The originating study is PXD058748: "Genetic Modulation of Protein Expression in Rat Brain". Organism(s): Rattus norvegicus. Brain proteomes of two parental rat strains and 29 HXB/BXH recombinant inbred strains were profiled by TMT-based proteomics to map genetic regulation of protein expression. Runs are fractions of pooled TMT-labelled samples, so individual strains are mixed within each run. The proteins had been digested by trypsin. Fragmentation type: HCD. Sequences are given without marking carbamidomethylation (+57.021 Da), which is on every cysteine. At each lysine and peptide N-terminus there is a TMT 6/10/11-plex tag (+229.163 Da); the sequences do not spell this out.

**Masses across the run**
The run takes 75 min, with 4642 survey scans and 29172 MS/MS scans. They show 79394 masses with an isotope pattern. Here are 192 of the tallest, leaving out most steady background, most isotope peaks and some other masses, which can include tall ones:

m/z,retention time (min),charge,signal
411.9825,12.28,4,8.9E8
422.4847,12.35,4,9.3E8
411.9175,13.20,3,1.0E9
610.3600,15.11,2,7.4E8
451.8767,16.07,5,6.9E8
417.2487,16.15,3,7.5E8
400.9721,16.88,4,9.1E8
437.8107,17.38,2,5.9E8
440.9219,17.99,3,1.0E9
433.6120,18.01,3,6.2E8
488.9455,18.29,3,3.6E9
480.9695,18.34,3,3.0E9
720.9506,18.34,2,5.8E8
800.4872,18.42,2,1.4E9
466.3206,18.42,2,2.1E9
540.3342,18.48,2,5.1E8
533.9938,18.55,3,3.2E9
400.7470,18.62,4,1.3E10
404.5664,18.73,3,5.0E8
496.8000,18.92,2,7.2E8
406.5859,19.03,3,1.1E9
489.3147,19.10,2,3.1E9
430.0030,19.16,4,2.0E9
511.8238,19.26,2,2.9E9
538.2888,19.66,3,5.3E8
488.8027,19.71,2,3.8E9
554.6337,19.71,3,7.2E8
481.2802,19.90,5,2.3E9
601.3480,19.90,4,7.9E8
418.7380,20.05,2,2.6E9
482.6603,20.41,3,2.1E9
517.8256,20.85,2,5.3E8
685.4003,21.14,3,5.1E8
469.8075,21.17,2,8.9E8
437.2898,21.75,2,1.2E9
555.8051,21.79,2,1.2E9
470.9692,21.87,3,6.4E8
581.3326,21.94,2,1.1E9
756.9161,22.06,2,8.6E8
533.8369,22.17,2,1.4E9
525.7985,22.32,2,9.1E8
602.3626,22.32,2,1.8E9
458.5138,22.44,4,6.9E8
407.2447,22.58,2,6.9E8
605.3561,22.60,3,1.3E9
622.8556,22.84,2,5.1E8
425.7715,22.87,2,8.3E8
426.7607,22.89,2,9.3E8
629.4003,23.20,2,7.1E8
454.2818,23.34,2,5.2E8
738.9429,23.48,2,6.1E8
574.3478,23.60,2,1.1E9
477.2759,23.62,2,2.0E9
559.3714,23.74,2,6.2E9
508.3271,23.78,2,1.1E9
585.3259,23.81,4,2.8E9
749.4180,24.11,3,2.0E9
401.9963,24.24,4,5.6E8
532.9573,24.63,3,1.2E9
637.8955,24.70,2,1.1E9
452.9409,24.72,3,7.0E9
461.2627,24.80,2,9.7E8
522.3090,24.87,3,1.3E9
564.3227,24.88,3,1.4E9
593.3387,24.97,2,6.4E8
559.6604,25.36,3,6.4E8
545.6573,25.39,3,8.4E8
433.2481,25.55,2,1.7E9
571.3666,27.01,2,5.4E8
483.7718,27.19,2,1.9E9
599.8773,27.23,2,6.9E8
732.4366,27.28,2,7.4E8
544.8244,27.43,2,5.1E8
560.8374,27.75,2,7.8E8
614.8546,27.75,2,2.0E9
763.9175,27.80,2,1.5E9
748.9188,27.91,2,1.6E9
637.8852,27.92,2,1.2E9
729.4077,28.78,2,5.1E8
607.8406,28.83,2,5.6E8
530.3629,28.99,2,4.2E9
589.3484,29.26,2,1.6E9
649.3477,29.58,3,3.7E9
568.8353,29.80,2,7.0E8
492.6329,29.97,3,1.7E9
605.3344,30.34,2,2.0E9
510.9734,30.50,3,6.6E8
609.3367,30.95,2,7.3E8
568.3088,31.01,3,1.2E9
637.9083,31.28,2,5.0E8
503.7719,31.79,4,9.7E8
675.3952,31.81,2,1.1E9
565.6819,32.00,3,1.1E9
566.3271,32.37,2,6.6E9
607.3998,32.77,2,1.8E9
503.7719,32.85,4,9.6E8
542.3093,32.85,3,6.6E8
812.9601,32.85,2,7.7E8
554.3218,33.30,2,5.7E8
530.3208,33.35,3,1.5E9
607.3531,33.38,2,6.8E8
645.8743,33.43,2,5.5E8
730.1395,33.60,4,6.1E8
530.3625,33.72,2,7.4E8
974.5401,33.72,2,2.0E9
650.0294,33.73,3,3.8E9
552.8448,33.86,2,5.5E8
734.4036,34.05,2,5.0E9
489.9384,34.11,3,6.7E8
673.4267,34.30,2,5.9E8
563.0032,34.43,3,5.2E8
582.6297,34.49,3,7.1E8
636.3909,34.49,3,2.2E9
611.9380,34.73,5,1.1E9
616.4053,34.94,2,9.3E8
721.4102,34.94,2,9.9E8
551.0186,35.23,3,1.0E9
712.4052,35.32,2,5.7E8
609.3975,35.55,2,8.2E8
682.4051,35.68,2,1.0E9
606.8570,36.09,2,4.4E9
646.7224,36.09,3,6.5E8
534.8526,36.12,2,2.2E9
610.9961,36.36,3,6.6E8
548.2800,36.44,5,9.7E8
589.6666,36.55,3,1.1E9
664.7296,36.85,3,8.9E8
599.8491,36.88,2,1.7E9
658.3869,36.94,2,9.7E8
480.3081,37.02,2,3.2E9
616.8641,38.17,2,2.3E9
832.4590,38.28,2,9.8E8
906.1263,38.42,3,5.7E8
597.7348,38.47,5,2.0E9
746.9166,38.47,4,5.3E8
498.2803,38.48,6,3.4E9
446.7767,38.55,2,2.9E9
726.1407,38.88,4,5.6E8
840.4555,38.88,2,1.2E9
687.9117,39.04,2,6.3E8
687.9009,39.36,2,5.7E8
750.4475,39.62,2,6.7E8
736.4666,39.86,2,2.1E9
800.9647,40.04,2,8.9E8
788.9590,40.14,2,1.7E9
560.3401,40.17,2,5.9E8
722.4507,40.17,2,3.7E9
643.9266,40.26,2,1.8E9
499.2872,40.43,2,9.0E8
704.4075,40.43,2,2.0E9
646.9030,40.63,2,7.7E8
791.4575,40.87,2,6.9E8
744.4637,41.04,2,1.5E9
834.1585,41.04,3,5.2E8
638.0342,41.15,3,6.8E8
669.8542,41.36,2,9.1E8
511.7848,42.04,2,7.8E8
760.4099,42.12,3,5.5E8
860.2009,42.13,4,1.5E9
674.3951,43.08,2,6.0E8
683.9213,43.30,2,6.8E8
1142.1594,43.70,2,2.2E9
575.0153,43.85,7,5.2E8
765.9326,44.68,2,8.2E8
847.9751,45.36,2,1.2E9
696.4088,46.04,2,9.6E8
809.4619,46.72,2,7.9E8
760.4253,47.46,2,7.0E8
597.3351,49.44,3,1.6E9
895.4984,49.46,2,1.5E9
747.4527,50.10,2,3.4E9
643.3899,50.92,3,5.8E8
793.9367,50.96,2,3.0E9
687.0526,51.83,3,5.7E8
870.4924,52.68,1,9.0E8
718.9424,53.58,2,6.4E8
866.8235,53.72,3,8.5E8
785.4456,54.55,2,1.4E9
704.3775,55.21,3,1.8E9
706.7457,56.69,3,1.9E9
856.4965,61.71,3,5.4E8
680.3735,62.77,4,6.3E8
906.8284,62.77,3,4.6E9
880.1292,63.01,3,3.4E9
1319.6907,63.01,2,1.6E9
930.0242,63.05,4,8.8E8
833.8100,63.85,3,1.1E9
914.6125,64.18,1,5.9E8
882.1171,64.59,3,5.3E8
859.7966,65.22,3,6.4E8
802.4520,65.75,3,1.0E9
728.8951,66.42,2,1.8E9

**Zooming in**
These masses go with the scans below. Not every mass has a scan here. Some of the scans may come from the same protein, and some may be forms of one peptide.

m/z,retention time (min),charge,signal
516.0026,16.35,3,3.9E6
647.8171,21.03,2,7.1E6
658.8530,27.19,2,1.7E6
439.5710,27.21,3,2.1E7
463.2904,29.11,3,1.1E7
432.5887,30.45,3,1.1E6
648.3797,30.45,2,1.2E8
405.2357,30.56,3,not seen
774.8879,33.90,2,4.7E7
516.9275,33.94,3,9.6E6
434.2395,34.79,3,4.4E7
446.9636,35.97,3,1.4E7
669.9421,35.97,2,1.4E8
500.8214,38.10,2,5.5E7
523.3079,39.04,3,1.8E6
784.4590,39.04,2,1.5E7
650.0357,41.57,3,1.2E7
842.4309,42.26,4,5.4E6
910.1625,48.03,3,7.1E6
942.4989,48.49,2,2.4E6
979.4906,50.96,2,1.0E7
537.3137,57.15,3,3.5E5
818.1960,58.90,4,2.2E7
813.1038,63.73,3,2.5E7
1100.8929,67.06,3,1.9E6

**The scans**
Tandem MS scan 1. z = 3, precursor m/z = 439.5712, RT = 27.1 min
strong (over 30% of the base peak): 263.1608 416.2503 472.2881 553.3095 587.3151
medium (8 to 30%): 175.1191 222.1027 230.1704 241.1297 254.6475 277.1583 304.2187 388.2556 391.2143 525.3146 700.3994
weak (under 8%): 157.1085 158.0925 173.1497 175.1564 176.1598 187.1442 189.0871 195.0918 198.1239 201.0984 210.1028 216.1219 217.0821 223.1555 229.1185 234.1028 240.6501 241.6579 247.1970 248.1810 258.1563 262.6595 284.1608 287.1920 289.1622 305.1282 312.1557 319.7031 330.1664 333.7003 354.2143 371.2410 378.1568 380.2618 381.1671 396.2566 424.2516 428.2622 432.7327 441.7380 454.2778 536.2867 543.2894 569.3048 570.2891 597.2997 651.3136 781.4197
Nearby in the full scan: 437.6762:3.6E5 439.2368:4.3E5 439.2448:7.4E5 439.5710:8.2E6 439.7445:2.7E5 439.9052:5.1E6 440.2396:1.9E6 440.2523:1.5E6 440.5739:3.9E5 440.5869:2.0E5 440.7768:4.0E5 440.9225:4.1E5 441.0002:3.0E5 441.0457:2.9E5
Putative peptide: WHIDTIM(+15.99)R - firm
From: AP-1 complex subunit gamma (Ap1g1, A0A8I5Y697)
Annotated peaks: y_1 at 175.1191, y_4 at 536.2867, y_5 at 651.3136, b_1 at 416.2503, b_2 at 553.3095, b_2(2+) at 277.1583, b_3(2+) at 333.7003, b_4 at 781.4197, b_4(2+) at 391.2143, b_5(2+) at 441.7380, y_1-18 at 157.1085, y_1-17 at 158.0925, y_2-64 at 258.1563, y_2-17 at 305.1282, y_3-64 at 371.2410, y_4-64 at 472.2881, y_5-64 at 587.3151, y_6-64 at 700.3994, b_5-18(2+) at 432.7327, a_1 at 388.2556, a_2 at 525.3146, internal IDT-18 at 312.1557, internal IDT at 330.1664, whole tag at 230.1704

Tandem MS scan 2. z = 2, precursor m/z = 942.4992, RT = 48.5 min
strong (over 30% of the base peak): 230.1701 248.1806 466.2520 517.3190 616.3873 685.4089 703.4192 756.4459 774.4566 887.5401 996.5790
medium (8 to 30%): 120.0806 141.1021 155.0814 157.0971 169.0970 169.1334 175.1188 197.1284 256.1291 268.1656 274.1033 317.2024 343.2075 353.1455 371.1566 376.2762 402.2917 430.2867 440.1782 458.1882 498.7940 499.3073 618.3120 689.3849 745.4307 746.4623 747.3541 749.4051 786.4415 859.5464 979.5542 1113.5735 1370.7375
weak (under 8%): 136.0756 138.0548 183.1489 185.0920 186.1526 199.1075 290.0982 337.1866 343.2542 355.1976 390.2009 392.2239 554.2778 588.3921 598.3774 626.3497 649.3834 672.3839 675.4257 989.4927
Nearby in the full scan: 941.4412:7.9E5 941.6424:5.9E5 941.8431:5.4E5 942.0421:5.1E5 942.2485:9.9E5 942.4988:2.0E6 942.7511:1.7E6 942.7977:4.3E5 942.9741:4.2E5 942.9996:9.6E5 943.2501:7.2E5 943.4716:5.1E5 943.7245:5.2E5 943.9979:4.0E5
Putative peptide: SIVTDLVSQMDPHGR - good
From: Dynamin-like GTPase OPA1, mitochondrial (Opa1, Q2TA68)
Annotated peaks: y_1 at 175.1188, y_4 at 466.2520, b_1 at 317.2024, b_2 at 430.2867, b_5 at 745.4307, a_2 at 402.2917, whole tag at 230.1701

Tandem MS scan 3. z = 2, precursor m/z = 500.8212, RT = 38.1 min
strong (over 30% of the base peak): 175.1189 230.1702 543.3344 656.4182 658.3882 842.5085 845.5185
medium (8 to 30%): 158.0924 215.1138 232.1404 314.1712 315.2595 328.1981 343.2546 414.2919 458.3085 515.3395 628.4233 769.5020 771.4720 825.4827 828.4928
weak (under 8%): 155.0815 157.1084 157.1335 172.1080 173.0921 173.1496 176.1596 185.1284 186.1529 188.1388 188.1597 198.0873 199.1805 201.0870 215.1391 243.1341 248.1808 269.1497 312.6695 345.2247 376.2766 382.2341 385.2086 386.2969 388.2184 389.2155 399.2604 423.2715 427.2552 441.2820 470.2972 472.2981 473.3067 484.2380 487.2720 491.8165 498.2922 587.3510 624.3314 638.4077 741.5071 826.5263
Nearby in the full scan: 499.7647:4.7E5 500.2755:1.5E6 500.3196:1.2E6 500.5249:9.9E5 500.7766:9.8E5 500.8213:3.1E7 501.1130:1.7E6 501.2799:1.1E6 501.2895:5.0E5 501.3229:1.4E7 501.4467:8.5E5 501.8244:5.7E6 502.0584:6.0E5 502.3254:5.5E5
Putative peptide: LAELIGR - firm
From: N-terminal EF-hand calcium-binding protein 2 (Necab2, F1LQY6)
Annotated peaks: y_1 at 175.1189, y_2 at 232.1404, y_3 at 345.2247, y_4 at 458.3085, y_5 at 587.3510, y_6 at 658.3882, b_1 at 343.2546, b_2 at 414.2919, b_3 at 543.3344, b_4 at 656.4182, b_5 at 769.5020, b_6 at 826.5263, y_1-18 at 157.1084, y_1-17 at 158.0924, y_2-17 at 215.1138, y_3-17 at 328.1981, y_4-17 at 441.2820, b_4-18 at 638.4077, a_1 at 315.2595, a_2 at 386.2969, a_3 at 515.3395, a_4 at 628.4233, a_5 at 741.5071, p-18(2+) at 491.8165, internal AE-28 at 173.0921, internal AE at 201.0870, internal EL-28 at 215.1391, internal EL at 243.1341, internal AEL at 314.1712, internal AELI at 427.2552, whole tag at 230.1702

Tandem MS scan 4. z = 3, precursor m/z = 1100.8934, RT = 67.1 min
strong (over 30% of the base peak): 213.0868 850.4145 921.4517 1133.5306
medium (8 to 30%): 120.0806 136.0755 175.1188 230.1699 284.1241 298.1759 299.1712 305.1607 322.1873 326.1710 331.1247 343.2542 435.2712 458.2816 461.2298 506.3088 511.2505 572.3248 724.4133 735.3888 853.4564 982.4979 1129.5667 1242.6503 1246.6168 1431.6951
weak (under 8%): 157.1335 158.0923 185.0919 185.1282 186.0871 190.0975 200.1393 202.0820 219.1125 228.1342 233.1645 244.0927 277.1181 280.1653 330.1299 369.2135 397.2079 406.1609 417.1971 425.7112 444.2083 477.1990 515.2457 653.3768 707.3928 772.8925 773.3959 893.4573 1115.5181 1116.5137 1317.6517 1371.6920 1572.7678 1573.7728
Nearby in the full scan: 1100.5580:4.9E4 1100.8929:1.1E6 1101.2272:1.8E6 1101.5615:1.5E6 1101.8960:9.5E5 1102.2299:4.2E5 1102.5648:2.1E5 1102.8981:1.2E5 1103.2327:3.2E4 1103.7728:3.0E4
Putative peptide: LDNYDAPDIANIAISNELFEEAFAIFR - firm
From: Clathrin heavy chain 1 (Cltc, P11442)
Annotated peaks: y_1 at 175.1188, y_2 at 322.1873, y_3 at 435.2712, y_4 at 506.3088, y_5 at 653.3768, y_6 at 724.4133, y_7 at 853.4564, y_8 at 982.4979, y_9 at 1129.5667, y_10 at 1242.6503, y_11 at 1371.6920, y_13 at 1572.7678, b_1 at 343.2542, b_2 at 458.2816, b_3 at 572.3248, b_4 at 735.3888, b_5 at 850.4145, b_6 at 921.4517, b_8 at 1133.5306, b_9 at 1246.6168, b_10 at 1317.6517, b_11 at 1431.6951, y_1-17 at 158.0923, y_2-17 at 305.1607, y_6-17 at 707.3928, b_8-18 at 1115.5181, b_8-17 at 1116.5137, a_6 at 893.4573, internal IA-28 at 157.1335, internal PD-28 at 185.0919, internal IA at 185.1282, internal AN at 186.0871, internal NI-28 at 200.1393, internal SN at 202.0820, internal PD at 213.0868, internal AF at 219.1125, internal NI at 228.1342, internal NE at 244.0927, internal FE at 277.1181, internal DAP at 284.1241, internal IAN at 299.1712, internal PDI at 326.1710, internal EEA at 330.1299, internal SNE at 331.1247, internal APDI at 397.2079, internal FEE at 406.1609, internal ISNE at 444.2083, internal FEEA at 477.1990, internal PDIAN at 511.2505, F immonium at 120.0806, Y immonium at 136.0755, whole tag at 230.1699, y_13 isotope at 1573.7728

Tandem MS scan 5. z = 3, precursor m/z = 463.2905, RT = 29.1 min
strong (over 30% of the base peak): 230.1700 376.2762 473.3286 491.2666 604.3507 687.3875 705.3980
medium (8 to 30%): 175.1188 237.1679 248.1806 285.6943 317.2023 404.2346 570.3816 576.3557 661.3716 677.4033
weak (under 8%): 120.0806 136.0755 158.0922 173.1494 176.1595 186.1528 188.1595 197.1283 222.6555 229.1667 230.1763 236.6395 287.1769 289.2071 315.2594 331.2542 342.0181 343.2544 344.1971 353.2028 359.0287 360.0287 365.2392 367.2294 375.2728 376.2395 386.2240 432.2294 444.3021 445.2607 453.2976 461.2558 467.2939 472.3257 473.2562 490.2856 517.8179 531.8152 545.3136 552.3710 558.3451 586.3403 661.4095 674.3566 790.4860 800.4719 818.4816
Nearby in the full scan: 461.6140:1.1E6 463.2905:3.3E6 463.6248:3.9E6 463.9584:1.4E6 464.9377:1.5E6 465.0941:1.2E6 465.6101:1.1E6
Putative peptide: SSSLTLPPK - firm
From: Tripeptidyl-peptidase 2 (Tpp2, Q64560)
Annotated peaks: y_1 at 376.2762, y_2 at 473.3286, y_2(2+) at 237.1679, y_3 at 570.3816, y_3(2+) at 285.6943, b_1 at 317.2023, b_2 at 404.2346, b_3 at 491.2666, b_4 at 604.3507, b_5 at 705.3980, b_6 at 818.4816, y_3-18 at 552.3710, b_2-18 at 386.2240, b_3-18 at 473.2562, b_4-18 at 586.3403, b_5-18 at 687.3875, b_6-18 at 800.4719, a_1 at 289.2071, a_2 at 376.2395, a_4 at 576.3557, a_5 at 677.4033, a_6 at 790.4860, whole tag at 230.1700

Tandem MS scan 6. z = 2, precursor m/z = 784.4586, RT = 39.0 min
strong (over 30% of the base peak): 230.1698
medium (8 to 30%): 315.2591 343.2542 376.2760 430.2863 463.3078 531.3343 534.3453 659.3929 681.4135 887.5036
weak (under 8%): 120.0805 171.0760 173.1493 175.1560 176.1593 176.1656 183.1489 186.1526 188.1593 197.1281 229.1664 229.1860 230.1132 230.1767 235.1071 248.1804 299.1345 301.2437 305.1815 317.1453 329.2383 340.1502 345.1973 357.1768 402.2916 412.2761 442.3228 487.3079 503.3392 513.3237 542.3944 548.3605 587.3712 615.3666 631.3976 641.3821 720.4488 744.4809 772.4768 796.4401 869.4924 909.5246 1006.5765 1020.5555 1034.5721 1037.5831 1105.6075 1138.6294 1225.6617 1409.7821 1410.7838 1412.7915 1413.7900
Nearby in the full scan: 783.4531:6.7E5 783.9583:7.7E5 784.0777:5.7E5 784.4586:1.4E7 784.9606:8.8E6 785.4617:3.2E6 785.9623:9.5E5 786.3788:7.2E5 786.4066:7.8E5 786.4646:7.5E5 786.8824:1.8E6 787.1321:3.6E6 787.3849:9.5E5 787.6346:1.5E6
Putative peptide: ISTQLDFASK - firm
From: Nucleoprotein TPR (Tpr, F1MA98)
Annotated peaks: y_1 at 376.2760, y_2 at 463.3078, y_3 at 534.3453, y_4 at 681.4135, y_5 at 796.4401, y_6 at 909.5246, y_7 at 1037.5831, y_8 at 1138.6294, y_9 at 1225.6617, b_1 at 343.2542, b_2 at 430.2863, b_3 at 531.3343, b_4 at 659.3929, b_5 at 772.4768, b_6 at 887.5036, b_7 at 1034.5721, b_8 at 1105.6075, y_7-17 at 1020.5555, b_2-18 at 412.2761, b_3-18 at 513.3237, b_4-18 at 641.3821, b_6-18 at 869.4924, a_1 at 315.2591, a_2 at 402.2916, a_3 at 503.3392, a_4 at 631.3976, a_5 at 744.4809, a_7 at 1006.5765, internal TQ at 230.1132, internal STQ-18 at 299.1345, internal STQ at 317.1453, internal QLD at 357.1768, F immonium at 120.0805, whole tag at 230.1698

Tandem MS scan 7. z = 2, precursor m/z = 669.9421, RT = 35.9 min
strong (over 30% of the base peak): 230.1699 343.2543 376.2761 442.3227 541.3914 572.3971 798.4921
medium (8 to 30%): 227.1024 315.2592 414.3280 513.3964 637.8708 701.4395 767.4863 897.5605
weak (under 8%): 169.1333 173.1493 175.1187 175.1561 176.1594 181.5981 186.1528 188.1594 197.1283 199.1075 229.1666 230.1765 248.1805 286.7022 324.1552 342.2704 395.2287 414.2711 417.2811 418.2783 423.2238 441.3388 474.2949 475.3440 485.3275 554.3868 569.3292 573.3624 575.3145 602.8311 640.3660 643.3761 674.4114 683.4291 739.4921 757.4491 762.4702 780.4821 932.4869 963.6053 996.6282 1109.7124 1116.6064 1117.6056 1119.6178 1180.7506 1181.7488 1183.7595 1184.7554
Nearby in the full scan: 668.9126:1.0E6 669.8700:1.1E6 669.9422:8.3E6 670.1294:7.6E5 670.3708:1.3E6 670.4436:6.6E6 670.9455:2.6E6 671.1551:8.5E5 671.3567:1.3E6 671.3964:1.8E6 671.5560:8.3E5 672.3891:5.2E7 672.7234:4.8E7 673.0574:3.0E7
Putative peptide: LVVPEPVK - firm
From: N-terminal EF-hand calcium-binding protein 2 (Necab2, F1LQY6)
Annotated peaks: y_1 at 376.2761, y_2 at 475.3440, y_3 at 572.3971, y_4 at 701.4395, y_5 at 798.4921, y_6 at 897.5605, y_7 at 996.6282, b_1 at 343.2543, b_2 at 442.3227, b_3 at 541.3914, b_5 at 767.4863, b_7 at 963.6053, y_3-18 at 554.3868, y_4-18 at 683.4291, y_5-18 at 780.4821, a_1 at 315.2592, a_2 at 414.3280, a_3 at 513.3964, a_5 at 739.4921, internal VP-28 at 169.1333, internal VP at 197.1283, internal PE-28 at 199.1075, internal PE at 227.1024, internal PEP at 324.1552, internal VPEP at 423.2238, whole tag at 230.1699

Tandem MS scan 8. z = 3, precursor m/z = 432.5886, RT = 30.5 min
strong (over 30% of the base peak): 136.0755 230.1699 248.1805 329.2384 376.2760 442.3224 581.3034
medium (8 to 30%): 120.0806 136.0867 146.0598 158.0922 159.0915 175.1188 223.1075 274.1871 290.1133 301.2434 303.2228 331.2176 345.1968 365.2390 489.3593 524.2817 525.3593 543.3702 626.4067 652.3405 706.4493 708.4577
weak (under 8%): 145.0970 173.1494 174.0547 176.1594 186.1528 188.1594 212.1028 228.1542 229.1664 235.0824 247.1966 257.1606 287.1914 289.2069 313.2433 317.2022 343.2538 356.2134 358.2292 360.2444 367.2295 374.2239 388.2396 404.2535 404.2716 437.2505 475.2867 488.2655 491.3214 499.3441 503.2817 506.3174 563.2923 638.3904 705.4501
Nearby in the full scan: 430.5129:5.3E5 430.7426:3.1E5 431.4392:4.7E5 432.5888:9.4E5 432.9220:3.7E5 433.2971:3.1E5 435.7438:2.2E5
Putative peptide: VLTTAGSYVR - firm
From: AP-1 complex subunit gamma (Ap1g1, A0A8I5Y697)
Annotated peaks: y_1 at 175.1188, y_2 at 274.1871, y_3 at 437.2505, y_4 at 524.2817, y_5 at 581.3034, y_6 at 652.3405, b_1 at 329.2384, b_2 at 442.3224, b_3 at 543.3702, y_1-17 at 158.0922, y_2-17 at 257.1606, y_5-18 at 563.2923, b_3-18 at 525.3593, b_4-18 at 626.4067, a_1 at 301.2434, Y immonium at 136.0755, whole tag at 230.1699

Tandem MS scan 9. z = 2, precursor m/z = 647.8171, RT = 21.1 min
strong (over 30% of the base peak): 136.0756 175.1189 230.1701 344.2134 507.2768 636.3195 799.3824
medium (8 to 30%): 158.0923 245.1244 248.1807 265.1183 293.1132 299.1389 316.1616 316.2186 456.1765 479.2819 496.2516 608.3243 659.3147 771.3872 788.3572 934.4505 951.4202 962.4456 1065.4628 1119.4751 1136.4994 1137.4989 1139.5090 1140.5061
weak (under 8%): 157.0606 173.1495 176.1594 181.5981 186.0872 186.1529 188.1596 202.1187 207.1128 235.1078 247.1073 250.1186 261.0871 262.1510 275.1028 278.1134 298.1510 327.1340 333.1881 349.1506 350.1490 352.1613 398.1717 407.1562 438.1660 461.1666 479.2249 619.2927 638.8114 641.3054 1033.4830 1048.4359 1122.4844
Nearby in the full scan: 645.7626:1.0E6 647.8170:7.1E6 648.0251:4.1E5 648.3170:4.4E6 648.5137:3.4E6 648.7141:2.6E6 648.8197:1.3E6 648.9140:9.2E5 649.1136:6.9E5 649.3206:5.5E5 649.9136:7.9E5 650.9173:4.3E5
Putative peptide: NYEYYASR - firm
From: 3'(2'),5'-bisphosphate nucleotidase 1 (Bpnt1, Q9Z1N4)
Annotated peaks: y_1 at 175.1189, y_2 at 262.1510, y_3 at 333.1881, y_4 at 496.2516, y_5 at 659.3147, y_6 at 788.3572, y_7 at 951.4202, b_1 at 344.2134, b_2 at 507.2768, b_3 at 636.3195, b_4 at 799.3824, b_5 at 962.4456, b_6 at 1033.4830, y_1-17 at 158.0923, y_2-17 at 245.1244, y_3-17 at 316.1616, y_4-17 at 479.2249, y_5-18 at 641.3054, b_3-17 at 619.2927, a_1 at 316.2186, a_2 at 479.2819, a_3 at 608.3243, a_4 at 771.3872, a_5 at 934.4505, p-18(2+) at 638.8114, internal YA-28 at 207.1128, internal YA at 235.1078, internal YE-28 at 265.1183, internal YE-18 at 275.1028, internal YE at 293.1132, internal YY-28 at 299.1389, internal YY at 327.1340, internal YYA at 398.1717, internal YEY-18 at 438.1660, internal YEY at 456.1765, Y immonium at 136.0756, whole tag at 230.1701

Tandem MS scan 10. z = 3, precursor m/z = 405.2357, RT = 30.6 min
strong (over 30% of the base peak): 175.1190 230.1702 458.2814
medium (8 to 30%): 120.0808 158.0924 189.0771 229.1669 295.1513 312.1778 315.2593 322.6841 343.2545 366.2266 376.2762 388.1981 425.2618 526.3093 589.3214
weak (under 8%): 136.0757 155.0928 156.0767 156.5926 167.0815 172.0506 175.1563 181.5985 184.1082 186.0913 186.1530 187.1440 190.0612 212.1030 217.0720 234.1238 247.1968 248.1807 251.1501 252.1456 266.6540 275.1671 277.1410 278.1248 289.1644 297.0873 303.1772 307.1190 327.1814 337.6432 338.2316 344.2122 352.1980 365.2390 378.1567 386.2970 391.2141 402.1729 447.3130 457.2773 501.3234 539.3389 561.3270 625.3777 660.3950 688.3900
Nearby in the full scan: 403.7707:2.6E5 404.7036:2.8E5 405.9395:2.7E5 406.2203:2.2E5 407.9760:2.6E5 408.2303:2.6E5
Putative peptide: LDMVTLHR - good
From: Phosphodiesterase (Pde7b, A0A8I6AIQ8)
Annotated peaks: y_1 at 175.1190, y_2 at 312.1778, y_2(2+) at 156.5926, y_3 at 425.2618, y_4 at 526.3093, y_5 at 625.3777, b_1 at 343.2545, b_2 at 458.2814, b_3 at 589.3214, b_4 at 688.3900, y_1-17 at 158.0924, y_2-17 at 295.1513, a_1 at 315.2593, a_3 at 561.3270, a_4 at 660.3950, internal LH at 251.1501, internal TLH at 352.1980, whole tag at 230.1702

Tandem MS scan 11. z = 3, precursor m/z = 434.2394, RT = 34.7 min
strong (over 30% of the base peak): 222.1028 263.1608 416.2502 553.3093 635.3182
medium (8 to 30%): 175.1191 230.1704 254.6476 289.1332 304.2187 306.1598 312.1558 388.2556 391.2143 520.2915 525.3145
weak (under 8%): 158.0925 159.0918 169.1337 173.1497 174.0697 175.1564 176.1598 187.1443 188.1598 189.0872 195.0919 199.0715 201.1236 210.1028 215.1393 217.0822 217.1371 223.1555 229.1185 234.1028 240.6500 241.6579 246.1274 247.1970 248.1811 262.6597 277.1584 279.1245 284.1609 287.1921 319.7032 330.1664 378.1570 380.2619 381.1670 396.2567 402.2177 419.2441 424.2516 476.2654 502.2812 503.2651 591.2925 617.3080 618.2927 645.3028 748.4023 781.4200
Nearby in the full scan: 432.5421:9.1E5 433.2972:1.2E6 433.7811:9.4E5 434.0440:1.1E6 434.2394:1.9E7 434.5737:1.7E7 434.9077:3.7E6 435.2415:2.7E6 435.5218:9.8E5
Against scan 1, this peptide measures about 16.00 Da lighter. Shared peaks include that scan's b_1, b_2, b_2(2+), b_4, b_4(2+) and y_1. Shifted by that mass: scan 1's y_4 to 520.2915, y_5 to 635.3182.
Putative peptide: WHIDTIMR - firm
From: AP-1 complex subunit gamma (Ap1g1, A0A8I5Y697)
Annotated peaks: y_1 at 175.1191, y_2 at 306.1598, y_3 at 419.2441, y_4 at 520.2915, y_5 at 635.3182, y_6 at 748.4023, b_1 at 416.2502, b_2 at 553.3093, b_2(2+) at 277.1584, b_4 at 781.4200, b_4(2+) at 391.2143, y_1-17 at 158.0925, y_2-17 at 289.1332, y_3-17 at 402.2177, y_4-18 at 502.2812, y_4-17 at 503.2651, y_5-18 at 617.3080, y_5-17 at 618.2927, a_1 at 388.2556, a_2 at 525.3145, internal TI-28 at 187.1443, internal DT-28 at 189.0872, internal DT-18 at 199.0715, internal ID-28 at 201.1236, internal TI at 215.1393, internal DT at 217.0822, internal ID at 229.1185, internal IDT-18 at 312.1558, internal IDT at 330.1664, W immonium at 159.0918, whole tag at 230.1704

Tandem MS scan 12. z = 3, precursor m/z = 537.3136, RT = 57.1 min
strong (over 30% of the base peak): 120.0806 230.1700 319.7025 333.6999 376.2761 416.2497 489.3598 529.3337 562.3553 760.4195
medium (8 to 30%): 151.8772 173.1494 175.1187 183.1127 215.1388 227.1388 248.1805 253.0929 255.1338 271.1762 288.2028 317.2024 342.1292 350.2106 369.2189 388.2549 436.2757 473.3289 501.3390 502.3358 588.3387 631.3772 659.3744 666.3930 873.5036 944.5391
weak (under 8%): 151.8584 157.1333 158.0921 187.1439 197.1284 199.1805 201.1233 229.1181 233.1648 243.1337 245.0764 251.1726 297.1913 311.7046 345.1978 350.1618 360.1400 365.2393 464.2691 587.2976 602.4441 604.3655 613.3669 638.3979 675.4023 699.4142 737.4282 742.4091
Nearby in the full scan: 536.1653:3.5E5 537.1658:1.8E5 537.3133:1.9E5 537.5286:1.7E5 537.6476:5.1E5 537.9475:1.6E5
Putative peptide: WIHALEETILR - firm
From: Oxysterol-binding protein (Osbpl9, A0A8I6ANM6)
Annotated peaks: y_1 at 175.1187, y_2 at 288.2028, y_4 at 502.3358, y_5 at 631.3772, y_6 at 760.4195, y_7 at 873.5036, y_8 at 944.5391, b_1 at 416.2497, b_2 at 529.3337, b_3 at 666.3930, b_3(2+) at 333.6999, b_4 at 737.4282, b_4(2+) at 369.2189, y_1-17 at 158.0921, y_2-17 at 271.1762, y_5-18 at 613.3669, y_6-18 at 742.4091, a_1 at 388.2549, a_2 at 501.3390, a_3 at 638.3979, internal TI-28 at 187.1439, internal TI-18 at 197.1284, internal TI at 215.1388, internal LE at 243.1337, internal EET-18 at 342.1292, internal EET at 360.1400, whole tag at 230.1700

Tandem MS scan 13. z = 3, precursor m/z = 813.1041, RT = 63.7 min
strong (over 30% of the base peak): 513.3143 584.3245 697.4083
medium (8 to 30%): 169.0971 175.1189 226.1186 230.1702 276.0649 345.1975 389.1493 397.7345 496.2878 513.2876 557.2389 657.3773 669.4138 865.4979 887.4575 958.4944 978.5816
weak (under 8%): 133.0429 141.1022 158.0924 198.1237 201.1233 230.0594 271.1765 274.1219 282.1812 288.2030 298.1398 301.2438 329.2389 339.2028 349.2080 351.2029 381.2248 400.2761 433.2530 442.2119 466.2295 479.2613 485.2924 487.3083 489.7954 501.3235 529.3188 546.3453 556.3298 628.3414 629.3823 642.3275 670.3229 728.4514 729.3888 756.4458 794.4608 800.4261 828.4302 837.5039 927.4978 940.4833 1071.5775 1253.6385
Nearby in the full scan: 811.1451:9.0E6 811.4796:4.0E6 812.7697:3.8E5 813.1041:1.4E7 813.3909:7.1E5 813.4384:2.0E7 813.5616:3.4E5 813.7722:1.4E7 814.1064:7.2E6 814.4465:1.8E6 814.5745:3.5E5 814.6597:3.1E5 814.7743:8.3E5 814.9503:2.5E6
Putative peptide: DPAALPALCDLLASATDPQIR - firm
From: Importin 4 (Predicted), isoform CRA_b (Ipo4, A6KH24)
Annotated peaks: y_1 at 175.1189, y_2 at 288.2030, y_4 at 513.3143, y_5 at 628.3414, y_6 at 729.3888, y_7 at 800.4261, y_8 at 887.4575, y_9 at 958.4944, y_10 at 1071.5775, y_17(2+) at 927.4978, b_1 at 345.1975, b_3 at 513.2876, b_4 at 584.3245, b_5 at 697.4083, b_6 at 794.4608, b_7 at 865.4979, b_8 at 978.5816, b_10 at 1253.6385, y_1-17 at 158.0924, y_2-17 at 271.1765, y_4-17 at 496.2878, y_9-18 at 940.4833, a_3 at 485.2924, a_4 at 556.3298, a_5 at 669.4138, a_7 at 837.5039, internal PA-28 at 141.1022, internal PA at 169.0971, internal PQ-28 at 198.1237, internal PQ at 226.1186, internal LC at 274.1219, internal CD at 276.0649, internal ALP at 282.1812, internal PQI at 339.2028, internal LCD at 389.1493, internal PALC at 442.2119, internal PALCD at 557.2389, internal PALCDL at 670.3229, C(cam) immonium at 133.0429, whole tag at 230.1702

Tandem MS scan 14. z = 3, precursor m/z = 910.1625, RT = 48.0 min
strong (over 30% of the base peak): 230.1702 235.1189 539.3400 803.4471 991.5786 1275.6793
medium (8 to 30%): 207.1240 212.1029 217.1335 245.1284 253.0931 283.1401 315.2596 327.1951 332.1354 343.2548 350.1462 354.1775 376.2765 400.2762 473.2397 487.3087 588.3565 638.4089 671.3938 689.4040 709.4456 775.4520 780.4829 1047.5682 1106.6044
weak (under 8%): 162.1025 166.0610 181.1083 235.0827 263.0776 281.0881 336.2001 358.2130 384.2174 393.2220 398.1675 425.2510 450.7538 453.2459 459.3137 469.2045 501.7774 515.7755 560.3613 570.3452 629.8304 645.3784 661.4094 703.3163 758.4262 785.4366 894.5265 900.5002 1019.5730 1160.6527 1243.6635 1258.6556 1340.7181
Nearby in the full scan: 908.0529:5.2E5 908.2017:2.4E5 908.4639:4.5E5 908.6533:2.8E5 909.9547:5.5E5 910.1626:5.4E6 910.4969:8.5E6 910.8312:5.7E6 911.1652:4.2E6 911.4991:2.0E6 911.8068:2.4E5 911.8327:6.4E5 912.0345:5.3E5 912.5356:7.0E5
Putative peptide: IGSTTNPFLDIPHDPNAAVYK - firm
From: Pleckstrin and Sec7 domain containing 3 (Psd3, A0A8I5Y8H6)
Annotated peaks: y_1 at 376.2765, y_2 at 539.3400, y_3 at 638.4089, y_4 at 709.4456, y_5 at 780.4829, y_6 at 894.5265, y_7 at 991.5786, y_8 at 1106.6044, y_9 at 1243.6635, y_10 at 1340.7181, b_1 at 343.2548, b_2 at 400.2762, b_3 at 487.3087, b_4 at 588.3565, b_5 at 689.4040, b_6 at 803.4471, b_7 at 900.5002, b_8 at 1047.5682, b_9 at 1160.6527, b_10 at 1275.6793, b_4-18 at 570.3452, b_5-18 at 671.3938, b_6-18 at 785.4366, b_10-17 at 1258.6556, a_1 at 315.2596, a_3 at 459.3137, a_4 at 560.3613, a_5 at 661.4094, a_6 at 775.4520, a_8 at 1019.5730, internal PH-28 at 207.1240, internal NP at 212.1029, internal PF-28 at 217.1335, internal PH at 235.1189, internal PF at 245.1284, internal HD at 253.0931, internal PNA at 283.1401, internal PHD at 350.1462, internal PNAA at 354.1775, internal PFL at 358.2130, internal DPNA at 398.1675, internal PNAAV at 453.2459, internal PFLD at 473.2397, whole tag at 230.1702

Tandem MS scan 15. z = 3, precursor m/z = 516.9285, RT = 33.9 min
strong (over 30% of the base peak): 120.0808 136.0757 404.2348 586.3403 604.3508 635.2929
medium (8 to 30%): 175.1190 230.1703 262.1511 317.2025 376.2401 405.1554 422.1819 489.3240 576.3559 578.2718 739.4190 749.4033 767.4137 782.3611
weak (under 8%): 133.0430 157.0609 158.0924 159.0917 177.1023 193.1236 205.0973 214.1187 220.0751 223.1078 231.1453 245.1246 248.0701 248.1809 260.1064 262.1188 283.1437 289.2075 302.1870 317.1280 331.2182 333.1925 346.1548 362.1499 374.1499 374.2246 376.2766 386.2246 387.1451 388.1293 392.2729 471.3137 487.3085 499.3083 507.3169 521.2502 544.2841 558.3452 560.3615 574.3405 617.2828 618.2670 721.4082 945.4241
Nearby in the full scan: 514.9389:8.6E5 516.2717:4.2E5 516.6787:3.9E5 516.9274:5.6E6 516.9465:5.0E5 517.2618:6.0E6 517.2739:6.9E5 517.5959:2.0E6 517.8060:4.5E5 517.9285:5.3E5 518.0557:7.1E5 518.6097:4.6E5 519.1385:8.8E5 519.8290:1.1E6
Putative peptide: SSLSYFGGVCSR - firm
From: ADAM metallopeptidase domain 23 (Adam23, A0A8I6AMQ9)
Annotated peaks: y_1 at 175.1190, y_2 at 262.1511, y_3 at 422.1819, y_4 at 521.2502, y_5 at 578.2718, y_6 at 635.2929, y_7 at 782.3611, y_8 at 945.4241, b_1 at 317.2025, b_2 at 404.2348, b_4 at 604.3508, b_5 at 767.4137, y_1-17 at 158.0924, y_2-17 at 245.1246, y_3-17 at 405.1554, y_6-18 at 617.2828, y_6-17 at 618.2670, b_2-18 at 386.2246, b_3-18 at 499.3083, b_4-18 at 586.3403, b_5-18 at 749.4033, a_1 at 289.2075, a_2 at 376.2401, a_3 at 489.3240, a_4 at 576.3559, a_5 at 739.4190, internal FG-28 at 177.1023, internal FG at 205.0973, internal GGV at 214.1187, internal CS-28 at 220.0751, internal CS at 248.0701, internal VC at 260.1064, internal FGG at 262.1188, internal GVC at 317.1280, internal GGVC at 374.1499, F immonium at 120.0808, C(cam) immonium at 133.0430, Y immonium at 136.0757, whole tag at 230.1703

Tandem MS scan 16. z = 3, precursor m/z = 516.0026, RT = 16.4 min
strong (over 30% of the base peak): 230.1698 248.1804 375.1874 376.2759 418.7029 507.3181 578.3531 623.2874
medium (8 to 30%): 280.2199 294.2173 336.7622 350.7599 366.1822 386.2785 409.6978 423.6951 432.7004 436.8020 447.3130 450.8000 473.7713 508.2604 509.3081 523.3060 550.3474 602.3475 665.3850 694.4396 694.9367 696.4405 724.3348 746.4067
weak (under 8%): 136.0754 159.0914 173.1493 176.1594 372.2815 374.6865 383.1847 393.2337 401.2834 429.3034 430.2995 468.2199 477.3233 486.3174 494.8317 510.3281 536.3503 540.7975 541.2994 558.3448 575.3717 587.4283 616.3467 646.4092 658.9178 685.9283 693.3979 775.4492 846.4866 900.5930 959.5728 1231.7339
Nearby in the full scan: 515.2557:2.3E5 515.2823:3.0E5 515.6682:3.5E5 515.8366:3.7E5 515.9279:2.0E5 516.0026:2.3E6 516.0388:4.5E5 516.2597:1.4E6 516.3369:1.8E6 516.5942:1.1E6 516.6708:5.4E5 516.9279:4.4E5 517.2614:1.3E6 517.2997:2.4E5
Putative peptide: KIAEAQAK - firm
From: Arginine and glutamate-rich protein 1 (Arglu1, Q5BJT0)
Annotated peaks: y_1 at 376.2759, y_2 at 447.3130, y_3 at 575.3717, y_4 at 646.4092, y_5 at 775.4492, y_6 at 846.4866, y_7 at 959.5728, b_1 at 587.4283, b_1(2+) at 294.2173, b_2(2+) at 350.7599, b_3(2+) at 386.2785, b_4 at 900.5930, b_4(2+) at 450.8000, b_5(2+) at 486.3174, b_6(2+) at 550.3474, y_2-18 at 429.3034, y_3-17 at 558.3448, p-17(3+) at 510.3281, whole tag at 230.1698

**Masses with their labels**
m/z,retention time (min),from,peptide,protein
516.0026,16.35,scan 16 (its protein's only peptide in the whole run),KIAEAQAK,Arglu1 (rests on one peptide)
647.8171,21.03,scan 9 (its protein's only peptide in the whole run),NYEYYASR,Bpnt1 (rests on one peptide)
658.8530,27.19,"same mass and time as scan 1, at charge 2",WHIDTIM(+15.99)R,Ap1g1
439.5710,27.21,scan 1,WHIDTIM(+15.99)R,Ap1g1
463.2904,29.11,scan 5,SSSLTLPPK,Tpp2
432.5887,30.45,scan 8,VLTTAGSYVR,Ap1g1
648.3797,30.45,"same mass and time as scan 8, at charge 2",VLTTAGSYVR,Ap1g1
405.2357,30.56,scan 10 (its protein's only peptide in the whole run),LDMVTLHR,Pde7b (rests on one peptide)
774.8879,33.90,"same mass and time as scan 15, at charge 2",SSLSYFGGVCSR,Adam23
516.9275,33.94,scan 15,SSLSYFGGVCSR,Adam23
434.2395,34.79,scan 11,WHIDTIMR,Ap1g1
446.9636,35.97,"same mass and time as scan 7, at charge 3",LVVPEPVK,Necab2
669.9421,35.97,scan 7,LVVPEPVK,Necab2
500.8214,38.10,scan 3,LAELIGR,Necab2
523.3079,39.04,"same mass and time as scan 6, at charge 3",ISTQLDFASK,Tpr
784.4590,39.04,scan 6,ISTQLDFASK,Tpr
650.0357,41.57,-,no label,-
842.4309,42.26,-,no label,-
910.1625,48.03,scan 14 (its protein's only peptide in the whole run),IGSTTNPFLDIPHDPNAAVYK,Psd3 (rests on one peptide)
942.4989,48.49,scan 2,SIVTDLVSQMDPHGR,Opa1
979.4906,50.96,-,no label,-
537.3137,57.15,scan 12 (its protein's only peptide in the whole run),WIHALEETILR,Osbpl9 (rests on one peptide)
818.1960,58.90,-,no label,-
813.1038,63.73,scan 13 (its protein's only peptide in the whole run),DPAALPALCDLLASATDPQIR,Ipo4 (rests on one peptide)
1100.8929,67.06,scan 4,LDNYDAPDIANIAISNELFEEAFAIFR,Cltc

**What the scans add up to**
- Scans 1, 8 and 11: 2 peptides of AP-1 complex subunit gamma (Ap1g1, A0A8I5Y697). These scans cover residues 445-462 of its 850 residues.
- Scans 3 and 7: 2 peptides of N-terminal EF-hand calcium-binding protein 2 (Necab2, F1LQY6). These scans cover residues 230-237 and 258-264 of its 389 residues.